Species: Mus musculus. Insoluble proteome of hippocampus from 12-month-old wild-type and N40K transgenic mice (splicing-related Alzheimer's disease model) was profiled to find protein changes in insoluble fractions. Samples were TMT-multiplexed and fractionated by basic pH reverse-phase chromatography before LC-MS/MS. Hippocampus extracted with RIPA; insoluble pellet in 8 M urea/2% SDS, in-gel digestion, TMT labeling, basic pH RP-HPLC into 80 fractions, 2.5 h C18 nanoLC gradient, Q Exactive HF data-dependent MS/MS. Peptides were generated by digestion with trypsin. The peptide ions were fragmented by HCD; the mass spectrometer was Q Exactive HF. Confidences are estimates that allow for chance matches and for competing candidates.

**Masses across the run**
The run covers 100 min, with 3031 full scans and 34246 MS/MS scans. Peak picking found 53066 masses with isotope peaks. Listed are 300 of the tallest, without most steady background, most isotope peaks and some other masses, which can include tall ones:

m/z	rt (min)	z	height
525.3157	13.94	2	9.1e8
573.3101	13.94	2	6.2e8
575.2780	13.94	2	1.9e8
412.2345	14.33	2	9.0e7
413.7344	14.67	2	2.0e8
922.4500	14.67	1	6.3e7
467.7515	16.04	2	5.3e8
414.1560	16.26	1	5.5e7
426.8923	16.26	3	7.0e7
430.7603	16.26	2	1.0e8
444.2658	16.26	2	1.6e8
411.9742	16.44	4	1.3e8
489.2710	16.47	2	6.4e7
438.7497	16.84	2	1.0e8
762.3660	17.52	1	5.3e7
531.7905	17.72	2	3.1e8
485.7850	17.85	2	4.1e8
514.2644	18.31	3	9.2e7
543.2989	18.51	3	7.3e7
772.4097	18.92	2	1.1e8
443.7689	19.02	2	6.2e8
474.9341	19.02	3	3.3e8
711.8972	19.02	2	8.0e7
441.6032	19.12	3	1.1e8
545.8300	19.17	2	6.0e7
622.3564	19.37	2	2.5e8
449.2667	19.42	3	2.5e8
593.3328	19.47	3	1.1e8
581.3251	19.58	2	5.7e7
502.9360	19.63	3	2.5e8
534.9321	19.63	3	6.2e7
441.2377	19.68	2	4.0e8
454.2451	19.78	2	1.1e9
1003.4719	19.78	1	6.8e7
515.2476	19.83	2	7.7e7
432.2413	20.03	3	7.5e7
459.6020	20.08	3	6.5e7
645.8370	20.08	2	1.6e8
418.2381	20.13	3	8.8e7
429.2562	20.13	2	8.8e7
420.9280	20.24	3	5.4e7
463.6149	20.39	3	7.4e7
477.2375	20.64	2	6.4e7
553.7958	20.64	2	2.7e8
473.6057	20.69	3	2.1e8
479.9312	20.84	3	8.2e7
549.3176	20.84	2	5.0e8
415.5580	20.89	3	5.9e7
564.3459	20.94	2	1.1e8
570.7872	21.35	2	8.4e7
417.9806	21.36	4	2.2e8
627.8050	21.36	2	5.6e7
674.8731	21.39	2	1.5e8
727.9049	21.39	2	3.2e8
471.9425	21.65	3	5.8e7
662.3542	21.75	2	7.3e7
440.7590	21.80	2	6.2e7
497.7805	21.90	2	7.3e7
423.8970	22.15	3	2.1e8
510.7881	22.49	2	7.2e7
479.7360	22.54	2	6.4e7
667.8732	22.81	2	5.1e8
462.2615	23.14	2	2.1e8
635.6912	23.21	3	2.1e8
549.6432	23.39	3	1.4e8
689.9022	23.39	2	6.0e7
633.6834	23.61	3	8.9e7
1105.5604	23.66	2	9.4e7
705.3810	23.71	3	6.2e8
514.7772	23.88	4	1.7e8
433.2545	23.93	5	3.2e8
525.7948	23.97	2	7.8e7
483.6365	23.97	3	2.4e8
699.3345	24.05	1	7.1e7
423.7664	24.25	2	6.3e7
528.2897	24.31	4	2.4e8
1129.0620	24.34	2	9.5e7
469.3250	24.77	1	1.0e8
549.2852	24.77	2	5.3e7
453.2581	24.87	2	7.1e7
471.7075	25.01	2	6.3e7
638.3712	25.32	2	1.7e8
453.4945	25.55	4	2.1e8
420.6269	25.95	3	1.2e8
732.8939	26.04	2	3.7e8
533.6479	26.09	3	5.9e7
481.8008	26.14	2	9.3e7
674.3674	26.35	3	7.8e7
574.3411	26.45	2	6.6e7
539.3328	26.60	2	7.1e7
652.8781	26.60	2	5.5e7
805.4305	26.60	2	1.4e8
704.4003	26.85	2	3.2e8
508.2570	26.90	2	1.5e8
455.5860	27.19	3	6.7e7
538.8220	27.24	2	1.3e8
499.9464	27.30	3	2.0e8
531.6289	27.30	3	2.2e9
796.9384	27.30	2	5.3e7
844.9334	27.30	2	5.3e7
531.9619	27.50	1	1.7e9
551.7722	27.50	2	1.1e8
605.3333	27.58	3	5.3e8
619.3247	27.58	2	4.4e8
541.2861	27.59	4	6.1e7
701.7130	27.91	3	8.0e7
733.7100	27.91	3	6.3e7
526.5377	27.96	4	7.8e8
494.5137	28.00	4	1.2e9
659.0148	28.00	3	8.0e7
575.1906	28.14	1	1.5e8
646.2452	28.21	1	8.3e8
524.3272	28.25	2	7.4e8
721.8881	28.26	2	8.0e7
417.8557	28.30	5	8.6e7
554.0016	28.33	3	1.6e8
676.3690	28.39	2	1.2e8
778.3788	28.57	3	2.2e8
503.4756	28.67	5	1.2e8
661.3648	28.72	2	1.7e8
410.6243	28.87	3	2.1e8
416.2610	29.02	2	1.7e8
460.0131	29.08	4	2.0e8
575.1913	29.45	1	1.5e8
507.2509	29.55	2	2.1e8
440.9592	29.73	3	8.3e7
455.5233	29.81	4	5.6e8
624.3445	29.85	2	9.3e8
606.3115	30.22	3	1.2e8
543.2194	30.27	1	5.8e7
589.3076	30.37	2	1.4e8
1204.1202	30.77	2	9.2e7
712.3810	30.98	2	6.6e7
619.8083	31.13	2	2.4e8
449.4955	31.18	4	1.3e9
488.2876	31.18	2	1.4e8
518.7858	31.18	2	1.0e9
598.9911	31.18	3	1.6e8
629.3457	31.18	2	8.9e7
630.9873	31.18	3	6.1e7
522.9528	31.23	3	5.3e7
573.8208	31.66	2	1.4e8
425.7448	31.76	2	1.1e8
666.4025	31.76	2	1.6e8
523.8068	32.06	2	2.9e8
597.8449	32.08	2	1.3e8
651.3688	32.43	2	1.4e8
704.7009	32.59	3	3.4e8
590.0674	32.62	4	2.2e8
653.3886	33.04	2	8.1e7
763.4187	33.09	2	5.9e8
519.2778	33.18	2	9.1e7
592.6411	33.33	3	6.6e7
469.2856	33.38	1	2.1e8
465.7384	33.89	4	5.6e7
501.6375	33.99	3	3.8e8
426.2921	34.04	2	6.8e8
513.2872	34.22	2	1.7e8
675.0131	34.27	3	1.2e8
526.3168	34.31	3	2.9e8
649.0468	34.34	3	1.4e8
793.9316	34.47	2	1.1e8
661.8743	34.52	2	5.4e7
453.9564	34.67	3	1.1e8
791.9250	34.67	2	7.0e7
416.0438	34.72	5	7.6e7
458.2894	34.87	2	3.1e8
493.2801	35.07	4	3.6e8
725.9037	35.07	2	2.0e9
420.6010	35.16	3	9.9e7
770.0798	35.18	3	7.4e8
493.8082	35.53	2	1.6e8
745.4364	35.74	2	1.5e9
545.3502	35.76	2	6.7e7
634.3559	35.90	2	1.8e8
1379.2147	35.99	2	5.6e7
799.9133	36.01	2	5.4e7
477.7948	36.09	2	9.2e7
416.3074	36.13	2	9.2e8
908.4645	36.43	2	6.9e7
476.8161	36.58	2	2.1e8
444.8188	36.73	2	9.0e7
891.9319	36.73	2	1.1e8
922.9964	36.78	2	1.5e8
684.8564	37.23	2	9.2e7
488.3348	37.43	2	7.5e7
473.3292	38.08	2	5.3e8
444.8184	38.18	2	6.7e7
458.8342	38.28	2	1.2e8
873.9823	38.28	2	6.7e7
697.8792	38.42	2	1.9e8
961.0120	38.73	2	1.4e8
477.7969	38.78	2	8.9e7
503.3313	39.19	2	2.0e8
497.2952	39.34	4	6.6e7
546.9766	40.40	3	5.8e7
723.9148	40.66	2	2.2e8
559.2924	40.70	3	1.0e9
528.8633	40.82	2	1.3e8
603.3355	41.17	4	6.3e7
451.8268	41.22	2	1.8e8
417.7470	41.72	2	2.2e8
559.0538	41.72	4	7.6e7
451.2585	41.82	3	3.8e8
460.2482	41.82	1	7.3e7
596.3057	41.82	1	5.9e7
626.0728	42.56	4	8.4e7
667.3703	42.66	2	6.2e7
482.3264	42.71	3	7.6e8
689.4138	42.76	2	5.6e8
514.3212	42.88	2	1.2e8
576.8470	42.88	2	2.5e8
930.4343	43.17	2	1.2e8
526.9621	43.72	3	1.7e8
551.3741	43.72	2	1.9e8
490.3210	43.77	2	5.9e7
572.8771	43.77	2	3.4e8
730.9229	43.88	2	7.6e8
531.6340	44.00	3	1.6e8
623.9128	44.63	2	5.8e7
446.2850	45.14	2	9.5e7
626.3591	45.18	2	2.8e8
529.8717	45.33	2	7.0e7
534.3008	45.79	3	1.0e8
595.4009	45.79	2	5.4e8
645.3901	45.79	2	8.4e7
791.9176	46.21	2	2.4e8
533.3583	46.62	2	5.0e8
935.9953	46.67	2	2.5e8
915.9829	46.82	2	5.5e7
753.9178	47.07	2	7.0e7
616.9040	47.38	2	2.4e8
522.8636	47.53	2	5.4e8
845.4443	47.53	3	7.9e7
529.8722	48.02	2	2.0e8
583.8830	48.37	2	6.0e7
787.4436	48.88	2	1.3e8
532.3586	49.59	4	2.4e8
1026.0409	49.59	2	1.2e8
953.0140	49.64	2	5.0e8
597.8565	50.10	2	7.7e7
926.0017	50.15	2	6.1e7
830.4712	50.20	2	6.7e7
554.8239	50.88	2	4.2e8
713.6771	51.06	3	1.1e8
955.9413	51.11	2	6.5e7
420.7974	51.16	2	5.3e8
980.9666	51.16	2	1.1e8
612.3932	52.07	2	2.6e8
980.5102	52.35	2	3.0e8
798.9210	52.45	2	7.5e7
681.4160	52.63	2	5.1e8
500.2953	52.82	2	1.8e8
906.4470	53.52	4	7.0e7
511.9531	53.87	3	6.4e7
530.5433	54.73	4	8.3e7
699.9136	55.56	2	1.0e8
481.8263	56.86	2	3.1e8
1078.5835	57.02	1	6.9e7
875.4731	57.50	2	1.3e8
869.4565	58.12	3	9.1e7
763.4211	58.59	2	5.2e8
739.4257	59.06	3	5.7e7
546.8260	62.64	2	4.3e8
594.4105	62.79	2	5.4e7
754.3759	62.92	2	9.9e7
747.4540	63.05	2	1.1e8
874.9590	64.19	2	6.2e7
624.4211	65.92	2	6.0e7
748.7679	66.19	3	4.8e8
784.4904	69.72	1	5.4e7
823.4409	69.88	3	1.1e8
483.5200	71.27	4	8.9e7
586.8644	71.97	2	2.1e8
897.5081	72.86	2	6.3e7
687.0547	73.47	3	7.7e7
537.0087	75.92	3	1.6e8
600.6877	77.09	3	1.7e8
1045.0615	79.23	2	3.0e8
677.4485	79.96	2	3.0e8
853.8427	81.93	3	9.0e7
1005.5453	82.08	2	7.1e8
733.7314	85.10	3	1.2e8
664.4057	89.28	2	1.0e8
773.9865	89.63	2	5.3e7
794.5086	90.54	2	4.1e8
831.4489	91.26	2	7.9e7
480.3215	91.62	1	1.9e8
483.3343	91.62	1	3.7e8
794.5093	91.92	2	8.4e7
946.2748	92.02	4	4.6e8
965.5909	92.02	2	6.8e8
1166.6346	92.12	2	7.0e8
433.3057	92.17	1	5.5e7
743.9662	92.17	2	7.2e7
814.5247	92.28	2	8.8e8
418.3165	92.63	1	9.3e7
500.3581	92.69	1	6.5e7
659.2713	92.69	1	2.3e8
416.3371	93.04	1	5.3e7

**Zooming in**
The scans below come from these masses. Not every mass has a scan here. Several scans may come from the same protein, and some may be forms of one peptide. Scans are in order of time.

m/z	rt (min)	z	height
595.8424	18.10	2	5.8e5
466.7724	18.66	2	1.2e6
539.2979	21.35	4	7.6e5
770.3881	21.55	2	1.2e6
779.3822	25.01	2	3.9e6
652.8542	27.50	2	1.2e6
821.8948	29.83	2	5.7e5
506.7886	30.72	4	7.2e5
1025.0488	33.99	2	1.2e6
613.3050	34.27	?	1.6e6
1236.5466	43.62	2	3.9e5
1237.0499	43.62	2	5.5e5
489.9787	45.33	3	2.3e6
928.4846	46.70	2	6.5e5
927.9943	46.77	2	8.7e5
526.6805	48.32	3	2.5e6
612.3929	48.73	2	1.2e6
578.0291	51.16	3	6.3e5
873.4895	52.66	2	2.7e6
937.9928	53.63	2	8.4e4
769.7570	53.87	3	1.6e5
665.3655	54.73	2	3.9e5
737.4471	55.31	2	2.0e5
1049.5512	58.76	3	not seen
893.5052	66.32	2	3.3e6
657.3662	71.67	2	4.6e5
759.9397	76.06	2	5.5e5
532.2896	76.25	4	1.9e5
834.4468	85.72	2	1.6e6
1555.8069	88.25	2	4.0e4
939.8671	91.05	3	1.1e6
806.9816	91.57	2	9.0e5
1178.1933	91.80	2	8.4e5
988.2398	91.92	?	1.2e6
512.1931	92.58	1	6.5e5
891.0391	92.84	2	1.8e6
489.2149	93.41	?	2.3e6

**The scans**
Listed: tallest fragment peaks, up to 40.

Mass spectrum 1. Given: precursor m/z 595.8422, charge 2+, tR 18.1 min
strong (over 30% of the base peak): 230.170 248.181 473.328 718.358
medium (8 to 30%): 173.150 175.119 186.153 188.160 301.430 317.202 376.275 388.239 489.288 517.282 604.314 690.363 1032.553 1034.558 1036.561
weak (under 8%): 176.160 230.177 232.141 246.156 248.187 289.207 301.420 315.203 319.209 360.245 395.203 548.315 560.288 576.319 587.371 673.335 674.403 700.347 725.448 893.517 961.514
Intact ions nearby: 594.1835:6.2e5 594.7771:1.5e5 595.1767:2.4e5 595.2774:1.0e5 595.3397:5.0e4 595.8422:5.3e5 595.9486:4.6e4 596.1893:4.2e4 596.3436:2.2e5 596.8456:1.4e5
Peak identities:
376.275 → y1 +K(tmt)
473.328 → y2 +P
587.371 → y3 +N
674.403 → y4 +S
317.202 → b1 +(tmt)-S
388.239 → b2 +A
517.282 → b3 +E
604.314 → b4 +S
718.358 → b5 +N
700.347 → b5-H2O
289.207 → a1
360.245 → a2
489.288 → a3
576.319 → a4
690.363 → a5
230.170 → intact tag
Top hit: (tmt)-SAESNPK(tmt)
How sure: firm

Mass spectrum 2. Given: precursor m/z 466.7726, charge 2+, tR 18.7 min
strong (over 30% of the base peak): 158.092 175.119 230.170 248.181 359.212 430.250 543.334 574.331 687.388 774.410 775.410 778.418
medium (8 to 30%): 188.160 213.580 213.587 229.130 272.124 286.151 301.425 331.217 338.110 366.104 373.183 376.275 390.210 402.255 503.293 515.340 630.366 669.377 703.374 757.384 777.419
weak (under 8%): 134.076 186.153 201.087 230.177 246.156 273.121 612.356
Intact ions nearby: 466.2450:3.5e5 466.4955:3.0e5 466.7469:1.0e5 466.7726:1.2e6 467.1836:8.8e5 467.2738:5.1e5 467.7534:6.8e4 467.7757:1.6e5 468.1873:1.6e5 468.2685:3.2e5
Peak identities:
175.119 → y1 +R
246.156 → y2 +A
390.210 → y4 +SG
503.293 → y5 +L
574.331 → y6 +A
359.212 → b1 +(tmt)-E
430.250 → b2 +A
543.334 → b3 +L
630.366 → b4 +S
687.388 → b5 +G
158.092 → y1-NH3
229.130 → y2-NH3
286.151 → y3-NH3
373.183 → y4-NH3
612.356 → b4-H2O
669.377 → b5-H2O
331.217 → a1
402.255 → a2
515.340 → a3
230.170 → intact tag
Top hit: (tmt)-EALSGAR
How sure: firm

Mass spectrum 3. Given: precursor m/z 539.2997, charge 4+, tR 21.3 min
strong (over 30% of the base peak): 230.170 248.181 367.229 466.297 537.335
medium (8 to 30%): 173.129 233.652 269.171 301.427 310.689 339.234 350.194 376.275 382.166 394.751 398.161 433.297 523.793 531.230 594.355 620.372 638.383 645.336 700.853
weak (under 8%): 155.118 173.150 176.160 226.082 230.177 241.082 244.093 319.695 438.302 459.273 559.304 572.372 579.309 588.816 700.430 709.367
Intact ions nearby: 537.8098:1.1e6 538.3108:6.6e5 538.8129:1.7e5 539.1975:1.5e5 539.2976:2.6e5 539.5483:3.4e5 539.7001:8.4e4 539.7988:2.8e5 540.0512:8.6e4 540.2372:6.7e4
Peak identities:
376.275 → y1 +K(tmt)
433.297 → y2 +G
394.751 → y5++ +AQR
459.273 → y6++ +E
523.793 → y7++ +E
645.336 → y9++ +NE
709.367 → y10++ +Q
367.229 → b1 +(tmt)-H
466.297 → b2 +V
233.652 → b2++
537.335 → b3 +A
269.171 → b3++
638.383 → b4 +T
319.695 → b4++
572.372 → y3-NH3
700.430 → y4-NH3
579.309 → y8-H2O++
700.853 → y10-NH3++
620.372 → b4-H2O
310.689 → b4-H2O++
339.234 → a1
438.302 → a2
226.082 → int(NE-H2O)
244.093 → int(NE)
230.170 → intact tag
Top hit: (tmt)-HVATVQNEEEAQRGK(tmt)
How sure: firm

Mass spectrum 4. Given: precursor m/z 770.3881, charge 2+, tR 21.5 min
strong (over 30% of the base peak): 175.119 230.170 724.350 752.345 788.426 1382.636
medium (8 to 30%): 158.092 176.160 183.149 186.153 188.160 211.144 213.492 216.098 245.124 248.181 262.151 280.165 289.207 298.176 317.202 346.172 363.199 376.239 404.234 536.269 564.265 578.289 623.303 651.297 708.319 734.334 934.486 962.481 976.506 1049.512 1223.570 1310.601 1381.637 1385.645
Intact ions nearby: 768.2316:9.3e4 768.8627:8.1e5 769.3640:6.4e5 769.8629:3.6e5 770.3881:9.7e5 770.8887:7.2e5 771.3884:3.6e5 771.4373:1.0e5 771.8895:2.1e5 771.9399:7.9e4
Peak identities:
175.119 → y1 +R
262.151 → y2 +S
363.199 → y3 +T
578.289 → y5 +SQ
788.426 → y7 +PL
976.506 → y9 +ST
1223.570 → y11 +SC(cam)
317.202 → b1 +(tmt)-S
404.234 → b2 +S
564.265 → b3 +C(cam)
651.297 → b4 +S
752.345 → b5 +T
962.481 → b7 +PL
1049.512 → b8 +S
158.092 → y1-NH3
245.124 → y2-NH3
346.172 → y3-NH3
734.334 → b5-H2O
289.207 → a1
376.239 → a2
536.269 → a3
623.303 → a4
724.350 → a5
934.486 → a7
183.149 → int(PL-CO)
211.144 → int(PL)
216.098 → int(SQ)
280.165 → int(PLS-H2O)
298.176 → int(PLS)
230.170 → intact tag
Top hit: (tmt)-SSC(cam)STPLSQTSR
How sure: firm

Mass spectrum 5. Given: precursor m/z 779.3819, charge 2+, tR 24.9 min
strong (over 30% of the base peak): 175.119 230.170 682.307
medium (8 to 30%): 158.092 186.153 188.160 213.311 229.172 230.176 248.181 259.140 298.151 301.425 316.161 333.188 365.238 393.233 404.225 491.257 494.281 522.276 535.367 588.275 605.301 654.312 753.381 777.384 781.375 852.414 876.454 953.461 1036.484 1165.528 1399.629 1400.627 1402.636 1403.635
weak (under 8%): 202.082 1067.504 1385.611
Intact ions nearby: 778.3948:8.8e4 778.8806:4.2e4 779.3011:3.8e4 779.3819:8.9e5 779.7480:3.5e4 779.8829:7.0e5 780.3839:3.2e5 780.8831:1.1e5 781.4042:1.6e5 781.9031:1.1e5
Peak identities:
175.119 → y1 +R
333.188 → y3 +GT
404.225 → y4 +A
491.257 → y5 +S
605.301 → y6 +N
777.384 → y8 +AT
876.454 → y9 +V
1036.484 → y10 +C(cam)
1165.528 → y11 +E
393.233 → b1 +(tmt)-Y
522.276 → b2 +E
682.307 → b3 +C(cam)
781.375 → b4 +V
852.414 → b5 +A
953.461 → b6 +T
1067.504 → b7 +N
158.092 → y1-NH3
259.140 → y2-NH3
316.161 → y3-NH3
588.275 → y6-NH3
365.238 → a1
494.281 → a2
654.312 → a3
753.381 → a4
202.082 → int(NS)
230.170 → intact tag
Top hit: (tmt)-YEC(cam)VATNSAGTR
How sure: firm

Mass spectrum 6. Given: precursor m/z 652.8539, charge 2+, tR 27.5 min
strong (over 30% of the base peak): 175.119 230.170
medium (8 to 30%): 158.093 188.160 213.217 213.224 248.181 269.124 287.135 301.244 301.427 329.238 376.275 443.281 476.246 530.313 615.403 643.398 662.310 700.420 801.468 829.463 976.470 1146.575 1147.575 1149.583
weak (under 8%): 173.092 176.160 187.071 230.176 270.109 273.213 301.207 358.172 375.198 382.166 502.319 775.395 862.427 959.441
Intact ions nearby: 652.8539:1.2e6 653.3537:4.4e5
Peak identities:
175.119 → y1 +R
375.198 → y3 +AQ(deam)
476.246 → y4 +T
662.310 → y6 +GE
775.395 → y7 +L
862.427 → y8 +S
976.470 → y9 +N
329.238 → b1 +(tmt)-V
443.281 → b2 +N
530.313 → b3 +S
643.398 → b4 +L
700.420 → b5 +G
829.463 → b6 +E
158.093 → y1-NH3
287.135 → y2-NH3
358.172 → y3-NH3
959.441 → y9-NH3
301.244 → a1
502.319 → a3
615.403 → a4
801.468 → a6
173.092 → int(TA)
187.071 → int(GE)
230.170 → intact tag
Top hit: (tmt)-VNSLGETAQ(deam)R
How sure: firm

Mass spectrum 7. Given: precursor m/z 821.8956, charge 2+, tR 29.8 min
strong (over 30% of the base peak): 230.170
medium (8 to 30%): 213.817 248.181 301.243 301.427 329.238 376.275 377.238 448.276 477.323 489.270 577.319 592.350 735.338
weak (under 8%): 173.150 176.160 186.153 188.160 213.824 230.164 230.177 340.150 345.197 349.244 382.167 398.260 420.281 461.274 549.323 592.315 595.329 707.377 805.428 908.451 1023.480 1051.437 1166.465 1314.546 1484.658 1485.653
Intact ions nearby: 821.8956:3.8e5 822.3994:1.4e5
Peak identities:
376.275 → y1 +K(tmt)
477.323 → y2 +T
592.350 → y3 +D
707.377 → y4 +D
908.451 → y6 +SN
1023.480 → y7 +D
1314.546 → y9 +C(cam)M
329.238 → b1 +(tmt)-V
489.270 → b2 +C(cam)
735.338 → b4 +MD
1051.437 → b7 +SND
1166.465 → b8 +D
301.243 → a1
461.274 → a2
592.315 → a3
230.170 → intact tag
Top hit: (tmt)-VC(cam)MDSNDDTK(tmt)
How sure: firm

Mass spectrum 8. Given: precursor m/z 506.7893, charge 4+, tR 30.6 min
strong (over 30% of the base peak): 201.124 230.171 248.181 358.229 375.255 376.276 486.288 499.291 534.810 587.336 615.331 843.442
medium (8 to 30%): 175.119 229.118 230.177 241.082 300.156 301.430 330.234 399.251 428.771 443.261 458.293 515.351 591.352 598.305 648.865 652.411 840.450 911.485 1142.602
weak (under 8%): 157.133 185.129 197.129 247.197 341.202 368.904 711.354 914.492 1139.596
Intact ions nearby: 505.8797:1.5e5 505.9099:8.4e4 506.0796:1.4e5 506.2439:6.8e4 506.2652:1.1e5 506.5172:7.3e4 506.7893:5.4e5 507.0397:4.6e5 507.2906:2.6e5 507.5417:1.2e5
Peak identities:
376.276 → y1 +K(tmt)
399.251 → y4++ +QHR
499.291 → y6++ +AE
534.810 → y7++ +A
591.352 → y8++ +L
648.865 → y9++ +D
358.229 → b1 +(tmt)-Q
486.288 → b2 +Q
615.331 → b3 +E
843.442 → b5 +LD
515.351 → y2-NH3
652.411 → y3-NH3
598.305 → b3-NH3
330.234 → a1
458.293 → a2
587.336 → a3
157.133 → int(LA-CO)
185.129 → int(LA)
201.124 → int(LD-CO)
229.118 → int(LD)
300.156 → int(DLA)
230.171 → intact tag
Top hit: (tmt)-QQELDLAAEQHRK(tmt)
How sure: firm

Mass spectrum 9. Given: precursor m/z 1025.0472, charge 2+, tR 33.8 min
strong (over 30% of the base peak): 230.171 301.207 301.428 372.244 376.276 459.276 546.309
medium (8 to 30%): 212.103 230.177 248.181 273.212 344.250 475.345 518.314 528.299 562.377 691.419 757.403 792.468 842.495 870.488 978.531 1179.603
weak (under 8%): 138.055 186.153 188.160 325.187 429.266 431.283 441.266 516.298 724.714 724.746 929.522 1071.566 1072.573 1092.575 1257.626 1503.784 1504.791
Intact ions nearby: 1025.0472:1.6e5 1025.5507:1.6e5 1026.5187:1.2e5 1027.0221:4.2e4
Peak identities:
376.276 → y1 +K(tmt)
475.345 → y2 +V
562.377 → y3 +S
691.419 → y4 +E
792.468 → y5 +T
978.531 → y7 +GE
1092.575 → y8 +N
1179.603 → y9 +S
1503.784 → y12 +PNL
301.207 → b1 +(tmt)-A
372.244 → b2 +A
459.276 → b3 +S
546.309 → b4 +S
757.403 → b6 +PN
870.488 → b7 +L
1071.566 → b9 +SN
1257.626 → b11 +GE
441.266 → b3-H2O
528.299 → b4-H2O
273.212 → a1
344.250 → a2
431.283 → a3
518.314 → a4
842.495 → a7
212.103 → int(PN)
325.187 → int(PNL)
230.171 → intact tag
1072.573 → b9 iso1
1504.791 → y12 iso1
Top hit: (tmt)-AASSPNLSNGETESVK(tmt)
How sure: firm

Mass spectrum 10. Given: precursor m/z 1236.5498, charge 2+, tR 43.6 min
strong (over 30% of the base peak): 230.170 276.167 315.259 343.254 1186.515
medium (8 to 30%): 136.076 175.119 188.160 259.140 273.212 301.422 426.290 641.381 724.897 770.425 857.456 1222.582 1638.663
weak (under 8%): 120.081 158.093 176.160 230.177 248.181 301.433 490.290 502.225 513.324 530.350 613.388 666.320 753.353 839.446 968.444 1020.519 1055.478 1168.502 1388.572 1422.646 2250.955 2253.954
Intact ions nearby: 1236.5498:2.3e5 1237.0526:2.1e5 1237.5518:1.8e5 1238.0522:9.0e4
Peak identities:
175.119 → y1 +R
276.167 → y2 +T
666.320 → y5 +FNE
753.353 → y6 +S
968.444 → y8 +SQ
1055.478 → y9 +S
1186.515 → y10 +M
1388.572 → y12 +SD
1638.663 → y14 +SY
343.254 → b1 +(tmt)-L
490.290 → b2 +M(ox)
158.093 → y1-NH3
259.140 → y2-NH3
502.225 → y4-NH3
1168.502 → y10-H2O
426.290 → b2-CH4SO
513.324 → b3-CH4SO
641.381 → b4-CH4SO
770.425 → b5-CH4SO
857.456 → b6-CH4SO
1020.519 → b7-CH4SO
1222.582 → b9-CH4SO
315.259 → a1
120.081 → imm F
136.076 → imm Y
230.170 → intact tag
Top hit: (tmt)-LM(ox)SQESYSDMSSQSFNETR
How sure: firm

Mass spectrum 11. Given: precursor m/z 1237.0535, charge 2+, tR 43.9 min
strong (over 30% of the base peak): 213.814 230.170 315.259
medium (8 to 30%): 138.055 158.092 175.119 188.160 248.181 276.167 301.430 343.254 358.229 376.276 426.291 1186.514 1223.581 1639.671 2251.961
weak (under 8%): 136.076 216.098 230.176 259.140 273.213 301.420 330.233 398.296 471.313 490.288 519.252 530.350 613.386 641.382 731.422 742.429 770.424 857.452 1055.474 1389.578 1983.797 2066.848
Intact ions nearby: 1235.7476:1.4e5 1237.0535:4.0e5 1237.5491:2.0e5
Peak identities:
175.119 → y1 +R
276.167 → y2 +T
519.252 → y4 +NE
1055.474 → y9
1186.514 → y10 +M
343.254 → b1 +(tmt)-L
490.288 → b2 +M(ox)
158.092 → y1-NH3
259.140 → y2-NH3
426.291 → b2-CH4SO
641.382 → b4-CH4SO
770.424 → b5-CH4SO
857.452 → b6-CH4SO
315.259 → a1
136.076 → imm Y
230.170 → intact tag
Top hit: (tmt)-LM(ox)SQESYSDMSSQSFNETR at M+1
How sure: good

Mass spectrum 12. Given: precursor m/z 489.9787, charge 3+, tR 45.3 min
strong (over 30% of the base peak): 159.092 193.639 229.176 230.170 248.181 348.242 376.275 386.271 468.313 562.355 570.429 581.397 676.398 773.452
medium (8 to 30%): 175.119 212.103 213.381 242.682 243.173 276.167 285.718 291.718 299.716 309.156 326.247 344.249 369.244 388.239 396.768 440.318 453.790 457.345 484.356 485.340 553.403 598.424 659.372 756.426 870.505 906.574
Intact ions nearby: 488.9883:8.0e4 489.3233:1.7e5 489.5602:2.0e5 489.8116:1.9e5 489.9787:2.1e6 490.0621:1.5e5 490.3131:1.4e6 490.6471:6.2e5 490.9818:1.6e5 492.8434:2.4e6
Peak identities:
376.275 → y1 +K(tmt)
562.355 → y2 +W
676.398 → y3 +N
773.452 → y4 +P
870.505 → y5 +P
386.271 → b1 +(tmt)-R
193.639 → b1++
485.340 → b2 +V
243.173 → b2++
598.424 → b3 +L
299.716 → b3++
348.242 → b4++ +P
396.768 → b5++ +P
906.574 → b6 +N
453.790 → b6++
659.372 → y3-NH3
756.426 → y4-NH3
468.313 → b2-NH3
581.397 → b3-NH3
457.345 → a2
570.429 → a3
212.103 → int(PN)
309.156 → int(PPN)
159.092 → imm W
230.170 → intact tag
Top hit: (tmt)-RVLPPNWK(tmt)
How sure: firm

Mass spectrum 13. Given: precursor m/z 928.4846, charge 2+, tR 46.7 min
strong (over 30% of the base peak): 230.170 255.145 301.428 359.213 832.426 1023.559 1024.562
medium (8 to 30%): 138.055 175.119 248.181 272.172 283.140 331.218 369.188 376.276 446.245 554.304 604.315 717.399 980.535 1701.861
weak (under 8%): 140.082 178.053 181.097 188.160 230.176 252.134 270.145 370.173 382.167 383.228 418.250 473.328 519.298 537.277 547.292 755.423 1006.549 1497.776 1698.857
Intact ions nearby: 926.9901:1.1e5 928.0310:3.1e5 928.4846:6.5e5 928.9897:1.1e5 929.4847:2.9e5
Peak identities:
175.119 → y1 +R
272.172 → y2 +P
554.304 → y5 +PAN
1023.559 → y10
359.213 → b1 +(tmt)-E
446.245 → b2 +S
547.292 → b3 +T
604.315 → b4 +G
717.399 → b5 +L
832.426 → b6 +D
255.145 → y2-NH3
369.188 → y3-NH3
537.277 → y5-NH3
331.218 → a1
418.250 → a2
519.298 → a3
252.134 → int(PTA-H2O)
270.145 → int(PTA)
283.140 → int(PAN)
370.173 → int(SPAN)
383.228 → int(PTAL)
230.170 → intact tag
1024.562 → y10 iso1
Top hit: (tmt)-ESTGLDPTALSPANPR at M+1
How sure: good

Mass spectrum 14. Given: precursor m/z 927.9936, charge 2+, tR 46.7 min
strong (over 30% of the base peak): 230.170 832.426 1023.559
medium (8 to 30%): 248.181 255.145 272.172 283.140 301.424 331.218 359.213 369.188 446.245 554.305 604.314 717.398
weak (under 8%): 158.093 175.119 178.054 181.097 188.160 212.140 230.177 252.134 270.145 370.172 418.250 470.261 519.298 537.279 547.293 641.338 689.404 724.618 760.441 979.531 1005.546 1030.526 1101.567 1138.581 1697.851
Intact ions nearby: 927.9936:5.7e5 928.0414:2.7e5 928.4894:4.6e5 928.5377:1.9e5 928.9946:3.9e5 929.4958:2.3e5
Peak identities:
175.119 → y1 +R
272.172 → y2 +P
554.305 → y5 +PAN
641.338 → y6 +S
1023.559 → y10
1138.581 → y11 +D
359.213 → b1 +(tmt)-E
446.245 → b2 +S
547.293 → b3 +T
604.314 → b4 +G
717.398 → b5 +L
832.426 → b6 +D
1030.526 → b8 +PT
1101.567 → b9 +A
158.093 → y1-NH3
255.145 → y2-NH3
369.188 → y3-NH3
537.279 → y5-NH3
1005.546 → y10-H2O
331.218 → a1
418.250 → a2
519.298 → a3
689.404 → a5
252.134 → int(PTA-H2O)
270.145 → int(PTA)
283.140 → int(PAN)
370.172 → int(SPAN)
470.261 → int(PTALS)
230.170 → intact tag
Top hit: (tmt)-ESTGLDPTALSPANPR
How sure: firm

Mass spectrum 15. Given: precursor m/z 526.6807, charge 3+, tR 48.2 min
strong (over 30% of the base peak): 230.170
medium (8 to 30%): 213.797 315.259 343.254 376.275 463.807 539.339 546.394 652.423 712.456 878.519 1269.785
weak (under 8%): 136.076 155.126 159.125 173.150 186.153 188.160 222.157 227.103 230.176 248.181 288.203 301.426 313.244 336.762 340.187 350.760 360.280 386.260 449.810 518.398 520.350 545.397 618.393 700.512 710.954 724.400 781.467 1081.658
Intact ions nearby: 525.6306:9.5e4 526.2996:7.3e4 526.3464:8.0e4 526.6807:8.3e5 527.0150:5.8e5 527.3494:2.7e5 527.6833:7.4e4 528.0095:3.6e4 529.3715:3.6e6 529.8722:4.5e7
Peak identities:
376.275 → y1 +K(tmt)
539.339 → y2 +Y
652.423 → y3 +L
781.467 → y4 +E
878.519 → y5 +P
618.393 → y6++ +K(tmt)
343.254 → b1 +(tmt)-I
700.512 → b2 +K(tmt)
350.760 → b2++
463.807 → b4++ +PE
520.350 → b5++ +L
315.259 → a1
340.187 → int(PEL)
136.076 → imm Y
230.170 → intact tag
Top hit: (tmt)-IK(tmt)PELYK(tmt)
How sure: firm

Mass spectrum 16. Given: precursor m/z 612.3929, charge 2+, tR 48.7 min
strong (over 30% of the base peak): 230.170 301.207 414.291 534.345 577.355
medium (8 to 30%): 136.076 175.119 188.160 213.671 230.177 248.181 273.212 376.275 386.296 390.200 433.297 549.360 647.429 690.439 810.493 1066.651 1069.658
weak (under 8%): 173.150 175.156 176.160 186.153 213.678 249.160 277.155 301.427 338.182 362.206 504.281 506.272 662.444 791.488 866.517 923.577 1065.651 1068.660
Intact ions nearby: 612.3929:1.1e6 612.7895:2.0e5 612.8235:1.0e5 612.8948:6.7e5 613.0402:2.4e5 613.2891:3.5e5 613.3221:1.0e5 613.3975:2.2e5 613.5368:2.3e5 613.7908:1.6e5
Peak identities:
376.275 → y1 +K(tmt)
433.297 → y2 +G
534.345 → y3 +T
647.429 → y4 +I
810.493 → y5 +Y
923.577 → y6 +L
301.207 → b1 +(tmt)-A
414.291 → b2 +L
577.355 → b3 +Y
690.439 → b4 +I
791.488 → b5 +T
273.212 → a1
386.296 → a2
549.360 → a3
662.444 → a4
249.160 → int(LY-CO)
277.155 → int(LY)
136.076 → imm Y
230.170 → intact tag
Top hit: (tmt)-ALYITGK(tmt)
How sure: firm

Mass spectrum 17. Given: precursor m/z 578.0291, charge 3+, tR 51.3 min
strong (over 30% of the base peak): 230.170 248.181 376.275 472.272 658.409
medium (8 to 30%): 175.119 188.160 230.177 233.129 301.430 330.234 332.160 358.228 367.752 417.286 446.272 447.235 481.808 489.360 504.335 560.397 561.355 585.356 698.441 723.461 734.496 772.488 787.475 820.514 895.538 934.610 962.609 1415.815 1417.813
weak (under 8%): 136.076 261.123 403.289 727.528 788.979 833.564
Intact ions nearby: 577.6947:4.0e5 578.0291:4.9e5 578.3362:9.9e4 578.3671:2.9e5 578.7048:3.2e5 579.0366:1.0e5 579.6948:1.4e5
Peak identities:
376.275 → y1 +K(tmt)
489.360 → y2 +L
560.397 → y3 +A
723.461 → y4 +Y
820.514 → y5 +P
358.228 → b1 +(tmt)-Q
472.272 → b2 +N
585.356 → b3 +L
698.441 → b4 +L
330.234 → a1
332.160 → int(PYA)
136.076 → imm Y
230.170 → intact tag
Top hit: (tmt)-QNLLGRPYALK(tmt) at M+1
How sure: firm

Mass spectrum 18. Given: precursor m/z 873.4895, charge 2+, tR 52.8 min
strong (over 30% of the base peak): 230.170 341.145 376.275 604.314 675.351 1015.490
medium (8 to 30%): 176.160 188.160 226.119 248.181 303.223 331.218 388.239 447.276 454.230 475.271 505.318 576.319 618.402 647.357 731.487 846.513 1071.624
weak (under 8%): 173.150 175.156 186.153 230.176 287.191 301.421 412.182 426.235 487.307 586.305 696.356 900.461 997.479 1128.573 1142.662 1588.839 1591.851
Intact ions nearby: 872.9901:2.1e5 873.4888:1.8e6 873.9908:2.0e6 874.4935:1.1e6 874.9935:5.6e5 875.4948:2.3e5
Peak identities:
376.275 → y1 +K(tmt)
505.318 → y2 +E
618.402 → y3 +L
731.487 → y4 +L
846.513 → y5 +D
1071.624 → y7 +PQ
1142.662 → y8 +A
331.218 → b1 +(tmt)-T
388.239 → b2 +G
475.271 → b3 +S
604.314 → b4 +E
675.351 → b5 +A
900.461 → b7 +PQ
1015.490 → b8 +D
1128.573 → b9 +L
487.307 → y2-H2O
586.305 → b4-H2O
997.479 → b8-H2O
303.223 → a1
447.276 → a3
576.319 → a4
647.357 → a5
226.119 → int(PQ)
341.145 → int(PQD)
412.182 → int(APQD)
454.230 → int(PQDL)
696.356 → int(PQDLLE)
230.170 → intact tag
Top hit: (tmt)-TGSEAPQDLLEK(tmt)
How sure: firm

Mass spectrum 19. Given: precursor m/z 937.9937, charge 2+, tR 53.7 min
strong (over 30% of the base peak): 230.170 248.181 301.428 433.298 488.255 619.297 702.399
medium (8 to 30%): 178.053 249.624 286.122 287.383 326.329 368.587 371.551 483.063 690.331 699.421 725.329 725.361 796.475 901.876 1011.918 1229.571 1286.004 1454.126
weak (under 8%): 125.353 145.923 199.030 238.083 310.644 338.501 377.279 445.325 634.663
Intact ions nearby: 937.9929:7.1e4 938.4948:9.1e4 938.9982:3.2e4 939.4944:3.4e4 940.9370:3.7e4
Peak identities:
433.298 → y2 +GK(tmt)
702.399 → y5 +PGD
488.255 → b2 +(tmt)-EE
619.297 → b3 +M
690.331 → b4 +A
286.122 → int(PGM)
230.170 → intact tag
Top hit: (tmt)-EEMAPGMVVPGDGK(tmt)
How sure: good

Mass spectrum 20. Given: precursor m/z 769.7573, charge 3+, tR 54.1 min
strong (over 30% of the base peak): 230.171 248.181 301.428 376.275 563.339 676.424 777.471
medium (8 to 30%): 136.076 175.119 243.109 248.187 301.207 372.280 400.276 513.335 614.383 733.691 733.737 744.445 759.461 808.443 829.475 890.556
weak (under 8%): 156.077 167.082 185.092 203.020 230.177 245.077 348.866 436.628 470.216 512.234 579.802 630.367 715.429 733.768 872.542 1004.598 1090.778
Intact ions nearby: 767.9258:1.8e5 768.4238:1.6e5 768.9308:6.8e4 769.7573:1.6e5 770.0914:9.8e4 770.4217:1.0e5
Peak identities:
376.275 → y1 +K(tmt)
513.335 → y2 +H
614.383 → y3 +T
715.429 → y4 +T
829.475 → y5 +N
301.207 → b1 +(tmt)-A
400.276 → b2 +V
563.339 → b3 +Y
676.424 → b4 +L
777.471 → b5 +T
890.556 → b6 +L
1004.598 → b7 +N
759.461 → b5-H2O
872.542 → b6-H2O
372.280 → a2
243.109 → int(NQ)
136.076 → imm Y
230.171 → intact tag
Top hit: (tmt)-AVYLTLNQC(cam)SVNTTHK(tmt)
How sure: firm

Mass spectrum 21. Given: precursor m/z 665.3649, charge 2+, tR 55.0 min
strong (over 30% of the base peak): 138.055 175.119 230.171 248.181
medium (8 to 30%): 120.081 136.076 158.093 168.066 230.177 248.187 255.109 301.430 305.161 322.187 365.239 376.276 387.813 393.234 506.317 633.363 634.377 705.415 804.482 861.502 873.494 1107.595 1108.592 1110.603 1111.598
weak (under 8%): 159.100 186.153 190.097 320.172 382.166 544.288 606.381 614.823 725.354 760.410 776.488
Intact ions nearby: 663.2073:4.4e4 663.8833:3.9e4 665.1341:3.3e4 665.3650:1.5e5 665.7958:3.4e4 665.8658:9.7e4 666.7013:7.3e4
Peak identities:
175.119 → y1 +R
322.187 → y2 +F
393.234 → b1 +(tmt)-Y
506.317 → b2 +L
634.377 → b3 +Q
705.415 → b4 +A
804.482 → b5 +V
861.502 → b6 +G
158.093 → y1-NH3
305.161 → y2-NH3
760.410 → y7-CH4SO
873.494 → y8-CH4SO
365.239 → a1
606.381 → a3
776.488 → a5
633.363 → prec-CH4SO++
120.081 → imm F
136.076 → imm Y
230.171 → intact tag
Top hit: (tmt)-YLQAVGM(ox)FR
How sure: firm

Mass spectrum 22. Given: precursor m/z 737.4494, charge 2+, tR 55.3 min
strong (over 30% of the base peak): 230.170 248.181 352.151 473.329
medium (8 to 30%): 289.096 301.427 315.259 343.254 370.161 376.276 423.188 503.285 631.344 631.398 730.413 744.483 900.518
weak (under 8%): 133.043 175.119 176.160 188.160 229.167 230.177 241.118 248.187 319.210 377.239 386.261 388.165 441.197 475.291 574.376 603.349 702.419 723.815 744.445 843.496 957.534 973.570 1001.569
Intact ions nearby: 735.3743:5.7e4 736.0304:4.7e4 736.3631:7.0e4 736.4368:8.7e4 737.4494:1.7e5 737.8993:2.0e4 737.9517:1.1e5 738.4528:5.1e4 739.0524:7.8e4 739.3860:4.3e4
Peak identities:
376.276 → y1 +K(tmt)
473.329 → y2 +P
574.376 → y3 +T
631.398 → y4 +G
744.483 → y5 +L
343.254 → b1 +(tmt)-I
503.285 → b2 +C(cam)
631.344 → b3 +Q
730.413 → b4 +V
843.496 → b5 +L
900.518 → b6 +G
1001.569 → b7 +T
315.259 → a1
475.291 → a2
603.349 → a3
702.419 → a4
973.570 → a7
388.165 → int(C(cam)QV)
133.043 → imm C(cam)
230.170 → intact tag
Top hit: (tmt)-IC(cam)QVLGTPK(tmt)
How sure: firm

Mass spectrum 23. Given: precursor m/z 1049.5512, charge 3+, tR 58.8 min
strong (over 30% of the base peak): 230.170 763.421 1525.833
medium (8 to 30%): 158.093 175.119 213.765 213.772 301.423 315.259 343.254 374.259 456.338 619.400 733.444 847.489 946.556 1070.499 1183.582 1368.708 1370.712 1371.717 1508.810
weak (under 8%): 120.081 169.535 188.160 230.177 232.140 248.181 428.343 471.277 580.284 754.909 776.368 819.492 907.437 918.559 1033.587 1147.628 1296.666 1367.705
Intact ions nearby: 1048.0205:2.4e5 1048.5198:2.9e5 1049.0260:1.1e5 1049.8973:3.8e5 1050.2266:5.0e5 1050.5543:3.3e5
Peak identities: none
Top hit: not identified

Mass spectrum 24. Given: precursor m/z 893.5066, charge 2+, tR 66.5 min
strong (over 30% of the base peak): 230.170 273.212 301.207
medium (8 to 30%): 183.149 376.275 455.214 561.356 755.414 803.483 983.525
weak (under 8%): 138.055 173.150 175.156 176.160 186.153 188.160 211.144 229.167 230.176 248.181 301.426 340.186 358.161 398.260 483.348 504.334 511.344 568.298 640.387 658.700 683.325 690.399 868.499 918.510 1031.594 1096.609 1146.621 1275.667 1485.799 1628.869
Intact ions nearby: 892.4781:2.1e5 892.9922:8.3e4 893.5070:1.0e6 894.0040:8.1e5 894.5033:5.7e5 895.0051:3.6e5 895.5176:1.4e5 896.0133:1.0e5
Peak identities:
376.275 → y1 +K(tmt)
504.334 → y2 +Q
561.356 → y3 +G
690.399 → y4 +E
803.483 → y5 +L
918.510 → y6 +D
1031.594 → y7 +L
1146.621 → y8 +D
1275.667 → y9 +E
1485.799 → y11 +PI
301.207 → b1 +(tmt)-A
398.260 → b2 +P
511.344 → b3 +I
640.387 → b4 +E
755.414 → b5 +D
868.499 → b6 +L
983.525 → b7 +D
1096.609 → b8 +L
273.212 → a1
483.348 → a3
183.149 → int(PI-CO)
211.144 → int(PI)
340.186 → int(PIE)
358.161 → int(IED)
455.214 → int(PIED)
568.298 → int(PIEDL)
683.325 → int(PIEDLD)
230.170 → intact tag
Top hit: (tmt)-APIEDLDLEGQK(tmt)
How sure: firm

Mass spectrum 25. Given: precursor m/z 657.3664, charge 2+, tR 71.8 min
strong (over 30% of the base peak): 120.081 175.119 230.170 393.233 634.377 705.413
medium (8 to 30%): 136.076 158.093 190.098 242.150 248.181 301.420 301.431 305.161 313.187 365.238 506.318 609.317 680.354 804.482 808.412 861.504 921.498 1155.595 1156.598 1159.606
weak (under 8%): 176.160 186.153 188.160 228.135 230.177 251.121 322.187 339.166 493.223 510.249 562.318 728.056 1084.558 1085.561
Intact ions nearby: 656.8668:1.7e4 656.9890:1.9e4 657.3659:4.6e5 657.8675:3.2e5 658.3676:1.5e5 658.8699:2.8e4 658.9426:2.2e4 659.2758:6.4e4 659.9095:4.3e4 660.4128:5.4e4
Relative to scan 21, this peptide measures about 16.00 Da lighter. Shared peaks include that scan's b1, b2, b3, b4, b5, b6, y1 and y2.
Peak identities:
175.119 → y1 +R
322.187 → y2 +F
510.249 → y4 +GM
609.317 → y5 +V
305.161 → y5++
680.354 → y6 +A
808.412 → y7 +Q
921.498 → y8 +L
393.233 → b1 +(tmt)-Y
506.318 → b2 +L
634.377 → b3 +Q
705.413 → b4 +A
804.482 → b5 +V
861.504 → b6 +G
158.093 → y1-NH3
493.223 → y4-NH3
365.238 → a1
228.135 → int(AVG)
242.150 → int(LQ)
313.187 → int(LQA)
120.081 → imm F
136.076 → imm Y
230.170 → intact tag
Top hit: (tmt)-YLQAVGMFR
How sure: firm

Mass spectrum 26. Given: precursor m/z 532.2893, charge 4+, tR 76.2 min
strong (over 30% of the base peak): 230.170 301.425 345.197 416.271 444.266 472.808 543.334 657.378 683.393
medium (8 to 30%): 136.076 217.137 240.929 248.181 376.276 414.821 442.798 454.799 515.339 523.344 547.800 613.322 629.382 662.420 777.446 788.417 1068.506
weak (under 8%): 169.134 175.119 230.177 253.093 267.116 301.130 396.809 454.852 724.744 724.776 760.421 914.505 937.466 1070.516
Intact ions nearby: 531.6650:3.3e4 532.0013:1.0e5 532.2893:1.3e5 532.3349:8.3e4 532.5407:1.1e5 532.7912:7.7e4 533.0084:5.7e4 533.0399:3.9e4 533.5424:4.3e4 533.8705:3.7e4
Peak identities:
376.276 → y1 +K(tmt)
523.344 → y2 +F
547.800 → y6++
613.322 → y7++ +M
345.197 → b1 +(tmt)-D
444.266 → b2 +V
543.334 → b3 +V
657.378 → b4 +N
788.417 → b5 +M
662.420 → y3-NH3
777.446 → y4-NH3
914.505 → y5-NH3
416.271 → a2
515.339 → a3
629.382 → a4
760.421 → a5
253.093 → int(HD)
301.130 → int(YH)
136.076 → imm Y
230.170 → intact tag
Top hit: (tmt)-DVVNMLMYHDRFK(tmt)
How sure: firm

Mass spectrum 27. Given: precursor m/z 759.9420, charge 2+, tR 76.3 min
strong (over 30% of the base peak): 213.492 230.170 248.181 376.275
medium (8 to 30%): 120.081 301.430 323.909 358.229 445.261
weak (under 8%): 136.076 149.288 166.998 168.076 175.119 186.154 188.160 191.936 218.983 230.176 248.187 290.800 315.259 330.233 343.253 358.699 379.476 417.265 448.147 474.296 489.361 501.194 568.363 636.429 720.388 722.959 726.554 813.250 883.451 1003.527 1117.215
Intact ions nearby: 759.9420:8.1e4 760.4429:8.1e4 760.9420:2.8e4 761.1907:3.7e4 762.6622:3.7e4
Peak identities:
376.275 → y1 +K(tmt)
489.361 → y2 +L
636.429 → y3 +F
358.229 → b1 +(tmt)-Q
445.261 → b2 +S
720.388 → b4 +FQ
883.451 → b5 +Y
330.233 → a1
417.265 → a2
120.081 → imm F
136.076 → imm Y
230.170 → intact tag
Top hit: (tmt)-QSFQYFLK(tmt)
How sure: firm

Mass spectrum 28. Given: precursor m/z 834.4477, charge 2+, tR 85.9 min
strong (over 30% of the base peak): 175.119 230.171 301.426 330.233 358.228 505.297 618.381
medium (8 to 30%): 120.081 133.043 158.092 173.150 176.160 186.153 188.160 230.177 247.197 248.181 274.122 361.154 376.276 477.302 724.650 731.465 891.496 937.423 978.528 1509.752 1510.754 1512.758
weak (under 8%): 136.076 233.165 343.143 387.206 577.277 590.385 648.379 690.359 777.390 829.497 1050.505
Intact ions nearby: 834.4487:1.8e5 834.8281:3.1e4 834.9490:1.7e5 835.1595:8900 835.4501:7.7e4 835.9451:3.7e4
Peak identities:
175.119 → y1 +R
577.277 → y4 +C(cam)LE
690.359 → y5 +I
777.390 → y6 +S
937.423 → y7 +C(cam)
1050.505 → y8 +I
358.228 → b1 +(tmt)-Q
505.297 → b2 +F
618.381 → b3 +L
731.465 → b4 +I
891.496 → b5 +C(cam)
978.528 → b6 +S
158.092 → y1-NH3
330.233 → a1
477.302 → a2
590.385 → a3
274.122 → int(IC(cam))
343.143 → int(IC(cam)S-H2O)
361.154 → int(IC(cam)S)
387.206 → int(LIC(cam))
120.081 → imm F
133.043 → imm C(cam)
230.171 → intact tag
Top hit: (tmt)-QFLIC(cam)SIC(cam)LER
How sure: firm

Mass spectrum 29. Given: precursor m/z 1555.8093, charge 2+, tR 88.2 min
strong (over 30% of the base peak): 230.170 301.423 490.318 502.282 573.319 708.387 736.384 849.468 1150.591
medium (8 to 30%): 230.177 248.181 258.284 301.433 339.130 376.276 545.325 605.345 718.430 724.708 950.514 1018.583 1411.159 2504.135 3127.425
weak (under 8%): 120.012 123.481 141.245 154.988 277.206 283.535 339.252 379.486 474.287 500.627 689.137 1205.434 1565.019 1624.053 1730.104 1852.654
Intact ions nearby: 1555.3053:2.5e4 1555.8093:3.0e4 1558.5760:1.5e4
Peak identities:
376.276 → y1 +K(tmt)
490.318 → y2 +N
605.345 → y3 +D
718.430 → y4 +L
502.282 → b3 +(tmt)-TGN
573.319 → b4 +A
736.384 → b5 +Y
849.468 → b6 +L
950.514 → b7 +T
1150.591 → b9 +AE
474.287 → a3
545.325 → a4
708.387 → a5
230.170 → intact tag
Top hit: (tmt)-TGNAYLTAELSTPDGSVADGEILDNK(tmt) at M+1
How sure: good

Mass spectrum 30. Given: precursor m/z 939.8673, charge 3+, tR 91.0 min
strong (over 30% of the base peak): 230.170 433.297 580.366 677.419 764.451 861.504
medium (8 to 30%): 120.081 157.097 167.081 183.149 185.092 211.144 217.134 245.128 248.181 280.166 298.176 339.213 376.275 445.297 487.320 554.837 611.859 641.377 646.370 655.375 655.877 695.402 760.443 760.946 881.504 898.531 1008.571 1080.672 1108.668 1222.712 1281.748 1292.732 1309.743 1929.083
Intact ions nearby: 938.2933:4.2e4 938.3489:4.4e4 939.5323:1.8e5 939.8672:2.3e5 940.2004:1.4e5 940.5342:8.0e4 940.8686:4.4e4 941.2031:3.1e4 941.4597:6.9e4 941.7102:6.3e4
Peak identities:
376.275 → y1 +K(tmt)
433.297 → y2 +G
580.366 → y3 +F
677.419 → y4 +P
339.213 → y4++
764.451 → y5 +S
861.504 → y6 +P
1008.571 → y7 +F
487.320 → b2 +(tmt)-TR
898.531 → b7
1108.668 → b9 +PL
554.837 → b9++
1222.712 → b10 +N
611.859 → b10++
1309.743 → b11 +S
655.375 → b11++
760.443 → b13++ +PL
695.402 → b5-NH3
881.504 → b7-NH3
646.370 → b11-H2O++
1080.672 → a9
1281.748 → a11
157.097 → int(SP-CO)
167.081 → int(SP-H2O)
183.149 → int(PL-CO)
185.092 → int(SP)
211.144 → int(PL)
217.134 → int(FP-CO)
245.128 → int(FP)
280.166 → int(SPL-H2O)
298.176 → int(SPL)
120.081 → imm F
230.170 → intact tag
655.877 → b11++ iso1
760.946 → b13++ iso1
Top hit: (tmt)-TRPGAVSPLNSPLSTTFPSPFGK(tmt) at M+1
How sure: firm

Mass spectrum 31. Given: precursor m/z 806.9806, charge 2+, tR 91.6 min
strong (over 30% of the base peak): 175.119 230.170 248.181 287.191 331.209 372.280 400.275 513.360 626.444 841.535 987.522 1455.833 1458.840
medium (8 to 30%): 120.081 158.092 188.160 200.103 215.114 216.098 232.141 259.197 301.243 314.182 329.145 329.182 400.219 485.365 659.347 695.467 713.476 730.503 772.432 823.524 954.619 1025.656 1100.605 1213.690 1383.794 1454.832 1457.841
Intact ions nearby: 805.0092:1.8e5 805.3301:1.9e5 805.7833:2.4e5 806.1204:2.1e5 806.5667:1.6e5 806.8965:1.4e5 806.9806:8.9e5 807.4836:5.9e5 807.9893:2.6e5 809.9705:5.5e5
Peak identities:
175.119 → y1 +R
232.141 → y2 +G
331.209 → y3 +V
659.347 → y6 +AQE
772.432 → y7 +I
987.522 → y9 +SQ
1100.605 → y10 +I
1213.690 → y11 +L
287.191 → b1 +(tmt)-G
400.275 → b2 +L
513.360 → b3 +L
626.444 → b4 +I
713.476 → b5 +S
841.535 → b6 +Q
954.619 → b7 +I
1025.656 → b8 +A
158.092 → y1-NH3
215.114 → y2-NH3
314.182 → y3-NH3
695.467 → b5-H2O
823.524 → b6-H2O
259.197 → a1
372.280 → a2
485.365 → a3
200.103 → int(AQ)
216.098 → int(SQ)
329.145 → int(AQE)
329.182 → int(ISQ)
400.219 → int(SQIA)
230.170 → intact tag
Top hit: (tmt)-GLLISQIAQEVGR
How sure: firm

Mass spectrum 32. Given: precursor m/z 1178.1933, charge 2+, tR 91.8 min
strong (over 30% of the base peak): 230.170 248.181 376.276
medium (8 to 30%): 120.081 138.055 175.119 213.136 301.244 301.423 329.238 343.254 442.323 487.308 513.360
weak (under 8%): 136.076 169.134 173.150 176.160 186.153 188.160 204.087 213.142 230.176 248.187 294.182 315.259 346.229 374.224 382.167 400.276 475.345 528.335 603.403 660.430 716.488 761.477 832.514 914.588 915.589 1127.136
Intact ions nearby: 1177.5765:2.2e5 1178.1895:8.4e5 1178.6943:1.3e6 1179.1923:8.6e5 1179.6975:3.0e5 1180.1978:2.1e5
Peak identities:
376.276 → y1 +K(tmt)
475.345 → y2 +V
603.403 → y3 +Q
716.488 → y4 +I
914.588 → y6 +PT
329.238 → b1 +(tmt)-V
442.323 → b2 +L
513.360 → b3 +A
660.430 → b4 +F
761.477 → b5 +T
832.514 → b6 +A
301.244 → a1
120.081 → imm F
230.170 → intact tag
915.589 → y6 iso1
Top hit: (tmt)-VLAFTAVGDGPPSPTIQVK(tmt)
How sure: firm

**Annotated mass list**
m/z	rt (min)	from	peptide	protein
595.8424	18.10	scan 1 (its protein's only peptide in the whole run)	(tmt)-SAESNPK(tmt)	Ppp1r1a (rests on one peptide)
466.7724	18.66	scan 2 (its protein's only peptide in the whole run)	(tmt)-EALSGAR	Loxl3 (rests on one peptide)
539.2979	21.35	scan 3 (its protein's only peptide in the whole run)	(tmt)-HVATVQNEEEAQRGK(tmt)	Uncharacterized protein C1orf21 homolog (Q8K207) (rests on one peptide)
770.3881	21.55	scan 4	(tmt)-SSC(cam)STPLSQTSR	Eif4enif1
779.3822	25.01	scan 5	(tmt)-YEC(cam)VATNSAGTR	Ptprf (or a close relative)
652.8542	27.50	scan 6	(tmt)-VNSLGETAQ(deam)R	Sptan1
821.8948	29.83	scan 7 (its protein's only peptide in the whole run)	(tmt)-VC(cam)MDSNDDTK(tmt)	Lyst (rests on one peptide)
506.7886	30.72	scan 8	(tmt)-QQELDLAAEQHRK(tmt)	Trio
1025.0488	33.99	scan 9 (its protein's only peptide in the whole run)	(tmt)-AASSPNLSNGETESVK(tmt)	Map4k4 (rests on one peptide)
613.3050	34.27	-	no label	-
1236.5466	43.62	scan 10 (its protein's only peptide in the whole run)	(tmt)-LM(ox)SQESYSDMSSQSFNETR	Prickle2 (rests on one peptide)
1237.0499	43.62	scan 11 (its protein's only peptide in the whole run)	(tmt)-LM(ox)SQESYSDMSSQSFNETR at M+1	Prickle2 (rests on one peptide)
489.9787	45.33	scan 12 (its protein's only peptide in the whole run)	(tmt)-RVLPPNWK(tmt)	Rps13 (rests on one peptide)
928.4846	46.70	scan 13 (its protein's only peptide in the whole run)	(tmt)-ESTGLDPTALSPANPR at M+1	Pitpnm3 (rests on one peptide)
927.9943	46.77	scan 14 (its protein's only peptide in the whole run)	(tmt)-ESTGLDPTALSPANPR	Pitpnm3 (rests on one peptide)
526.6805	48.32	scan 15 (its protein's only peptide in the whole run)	(tmt)-IK(tmt)PELYK(tmt)	Syt6 (or a close relative) (rests on one peptide)
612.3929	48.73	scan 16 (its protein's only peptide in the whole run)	(tmt)-ALYITGK(tmt)	Vps13a (rests on one peptide)
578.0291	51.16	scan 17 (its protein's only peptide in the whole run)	(tmt)-QNLLGRPYALK(tmt) at M+1	Lyst (rests on one peptide)
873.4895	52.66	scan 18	(tmt)-TGSEAPQDLLEK(tmt)	Thop1
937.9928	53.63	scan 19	(tmt)-EEMAPGMVVPGDGK(tmt)	Eif4enif1
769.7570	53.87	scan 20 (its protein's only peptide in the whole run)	(tmt)-AVYLTLNQC(cam)SVNTTHK(tmt)	Tcirg1 (rests on one peptide)
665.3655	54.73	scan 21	(tmt)-YLQAVGM(ox)FR	Aco1
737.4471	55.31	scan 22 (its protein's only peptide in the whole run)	(tmt)-IC(cam)QVLGTPK(tmt)	Mak (or a close relative) (rests on one peptide)
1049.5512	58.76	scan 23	no label	-
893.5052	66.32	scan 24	(tmt)-APIEDLDLEGQK(tmt)	Trio
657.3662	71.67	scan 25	(tmt)-YLQAVGMFR	Aco1
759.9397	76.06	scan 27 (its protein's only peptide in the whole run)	(tmt)-QSFQYFLK(tmt)	Rgs9 (rests on one peptide)
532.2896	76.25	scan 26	(tmt)-DVVNMLMYHDRFK(tmt)	Pygb
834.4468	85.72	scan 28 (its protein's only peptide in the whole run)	(tmt)-QFLIC(cam)SIC(cam)LER	Trim2 (rests on one peptide)
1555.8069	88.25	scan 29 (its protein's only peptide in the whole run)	(tmt)-TGNAYLTAELSTPDGSVADGEILDNK(tmt) at M+1	Trim2 (rests on one peptide)
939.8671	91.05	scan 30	(tmt)-TRPGAVSPLNSPLSTTFPSPFGK(tmt) at M+1	Trio
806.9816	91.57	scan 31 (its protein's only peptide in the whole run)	(tmt)-GLLISQIAQEVGR	Eral1 (rests on one peptide)
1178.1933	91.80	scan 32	(tmt)-VLAFTAVGDGPPSPTIQVK(tmt)	Ptprf
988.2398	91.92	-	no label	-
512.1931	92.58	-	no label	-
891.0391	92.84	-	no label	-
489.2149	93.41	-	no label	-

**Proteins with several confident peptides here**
- Scans 4 and 19: 2 peptides of Eukaryotic translation initiation factor 4E transporter (Eif4enif1, Q9EST3). These scans cover residues 713-726 and 763-774 of its 983 residues.
- Scans 5 and 32: 2 peptides of Receptor-type tyrosine-protein phosphatase F (Ptprf, A2A8L5). These scans cover residues 205-216 and 488-506 of its 1898 residues. 1 of the peptides could also come from a close relative.
- Scans 7 and 17: 2 peptides of Lysosomal-trafficking regulator (Lyst, P97412). These scans cover residues 1558-1567 and 2137-2147 of its 3788 residues.
- Scans 8, 24 and 30: 3 peptides of Triple functional domain protein (Trio, Q0KL02). These scans cover residues 270-281, 889-901 and 2452-2474 of its 3102 residues.
- Scans 28 and 29: 2 peptides of Tripartite motif-containing protein 2 (Trim2, Q9ESN6). These scans cover residues 19-29 and 360-385 of its 744 residues.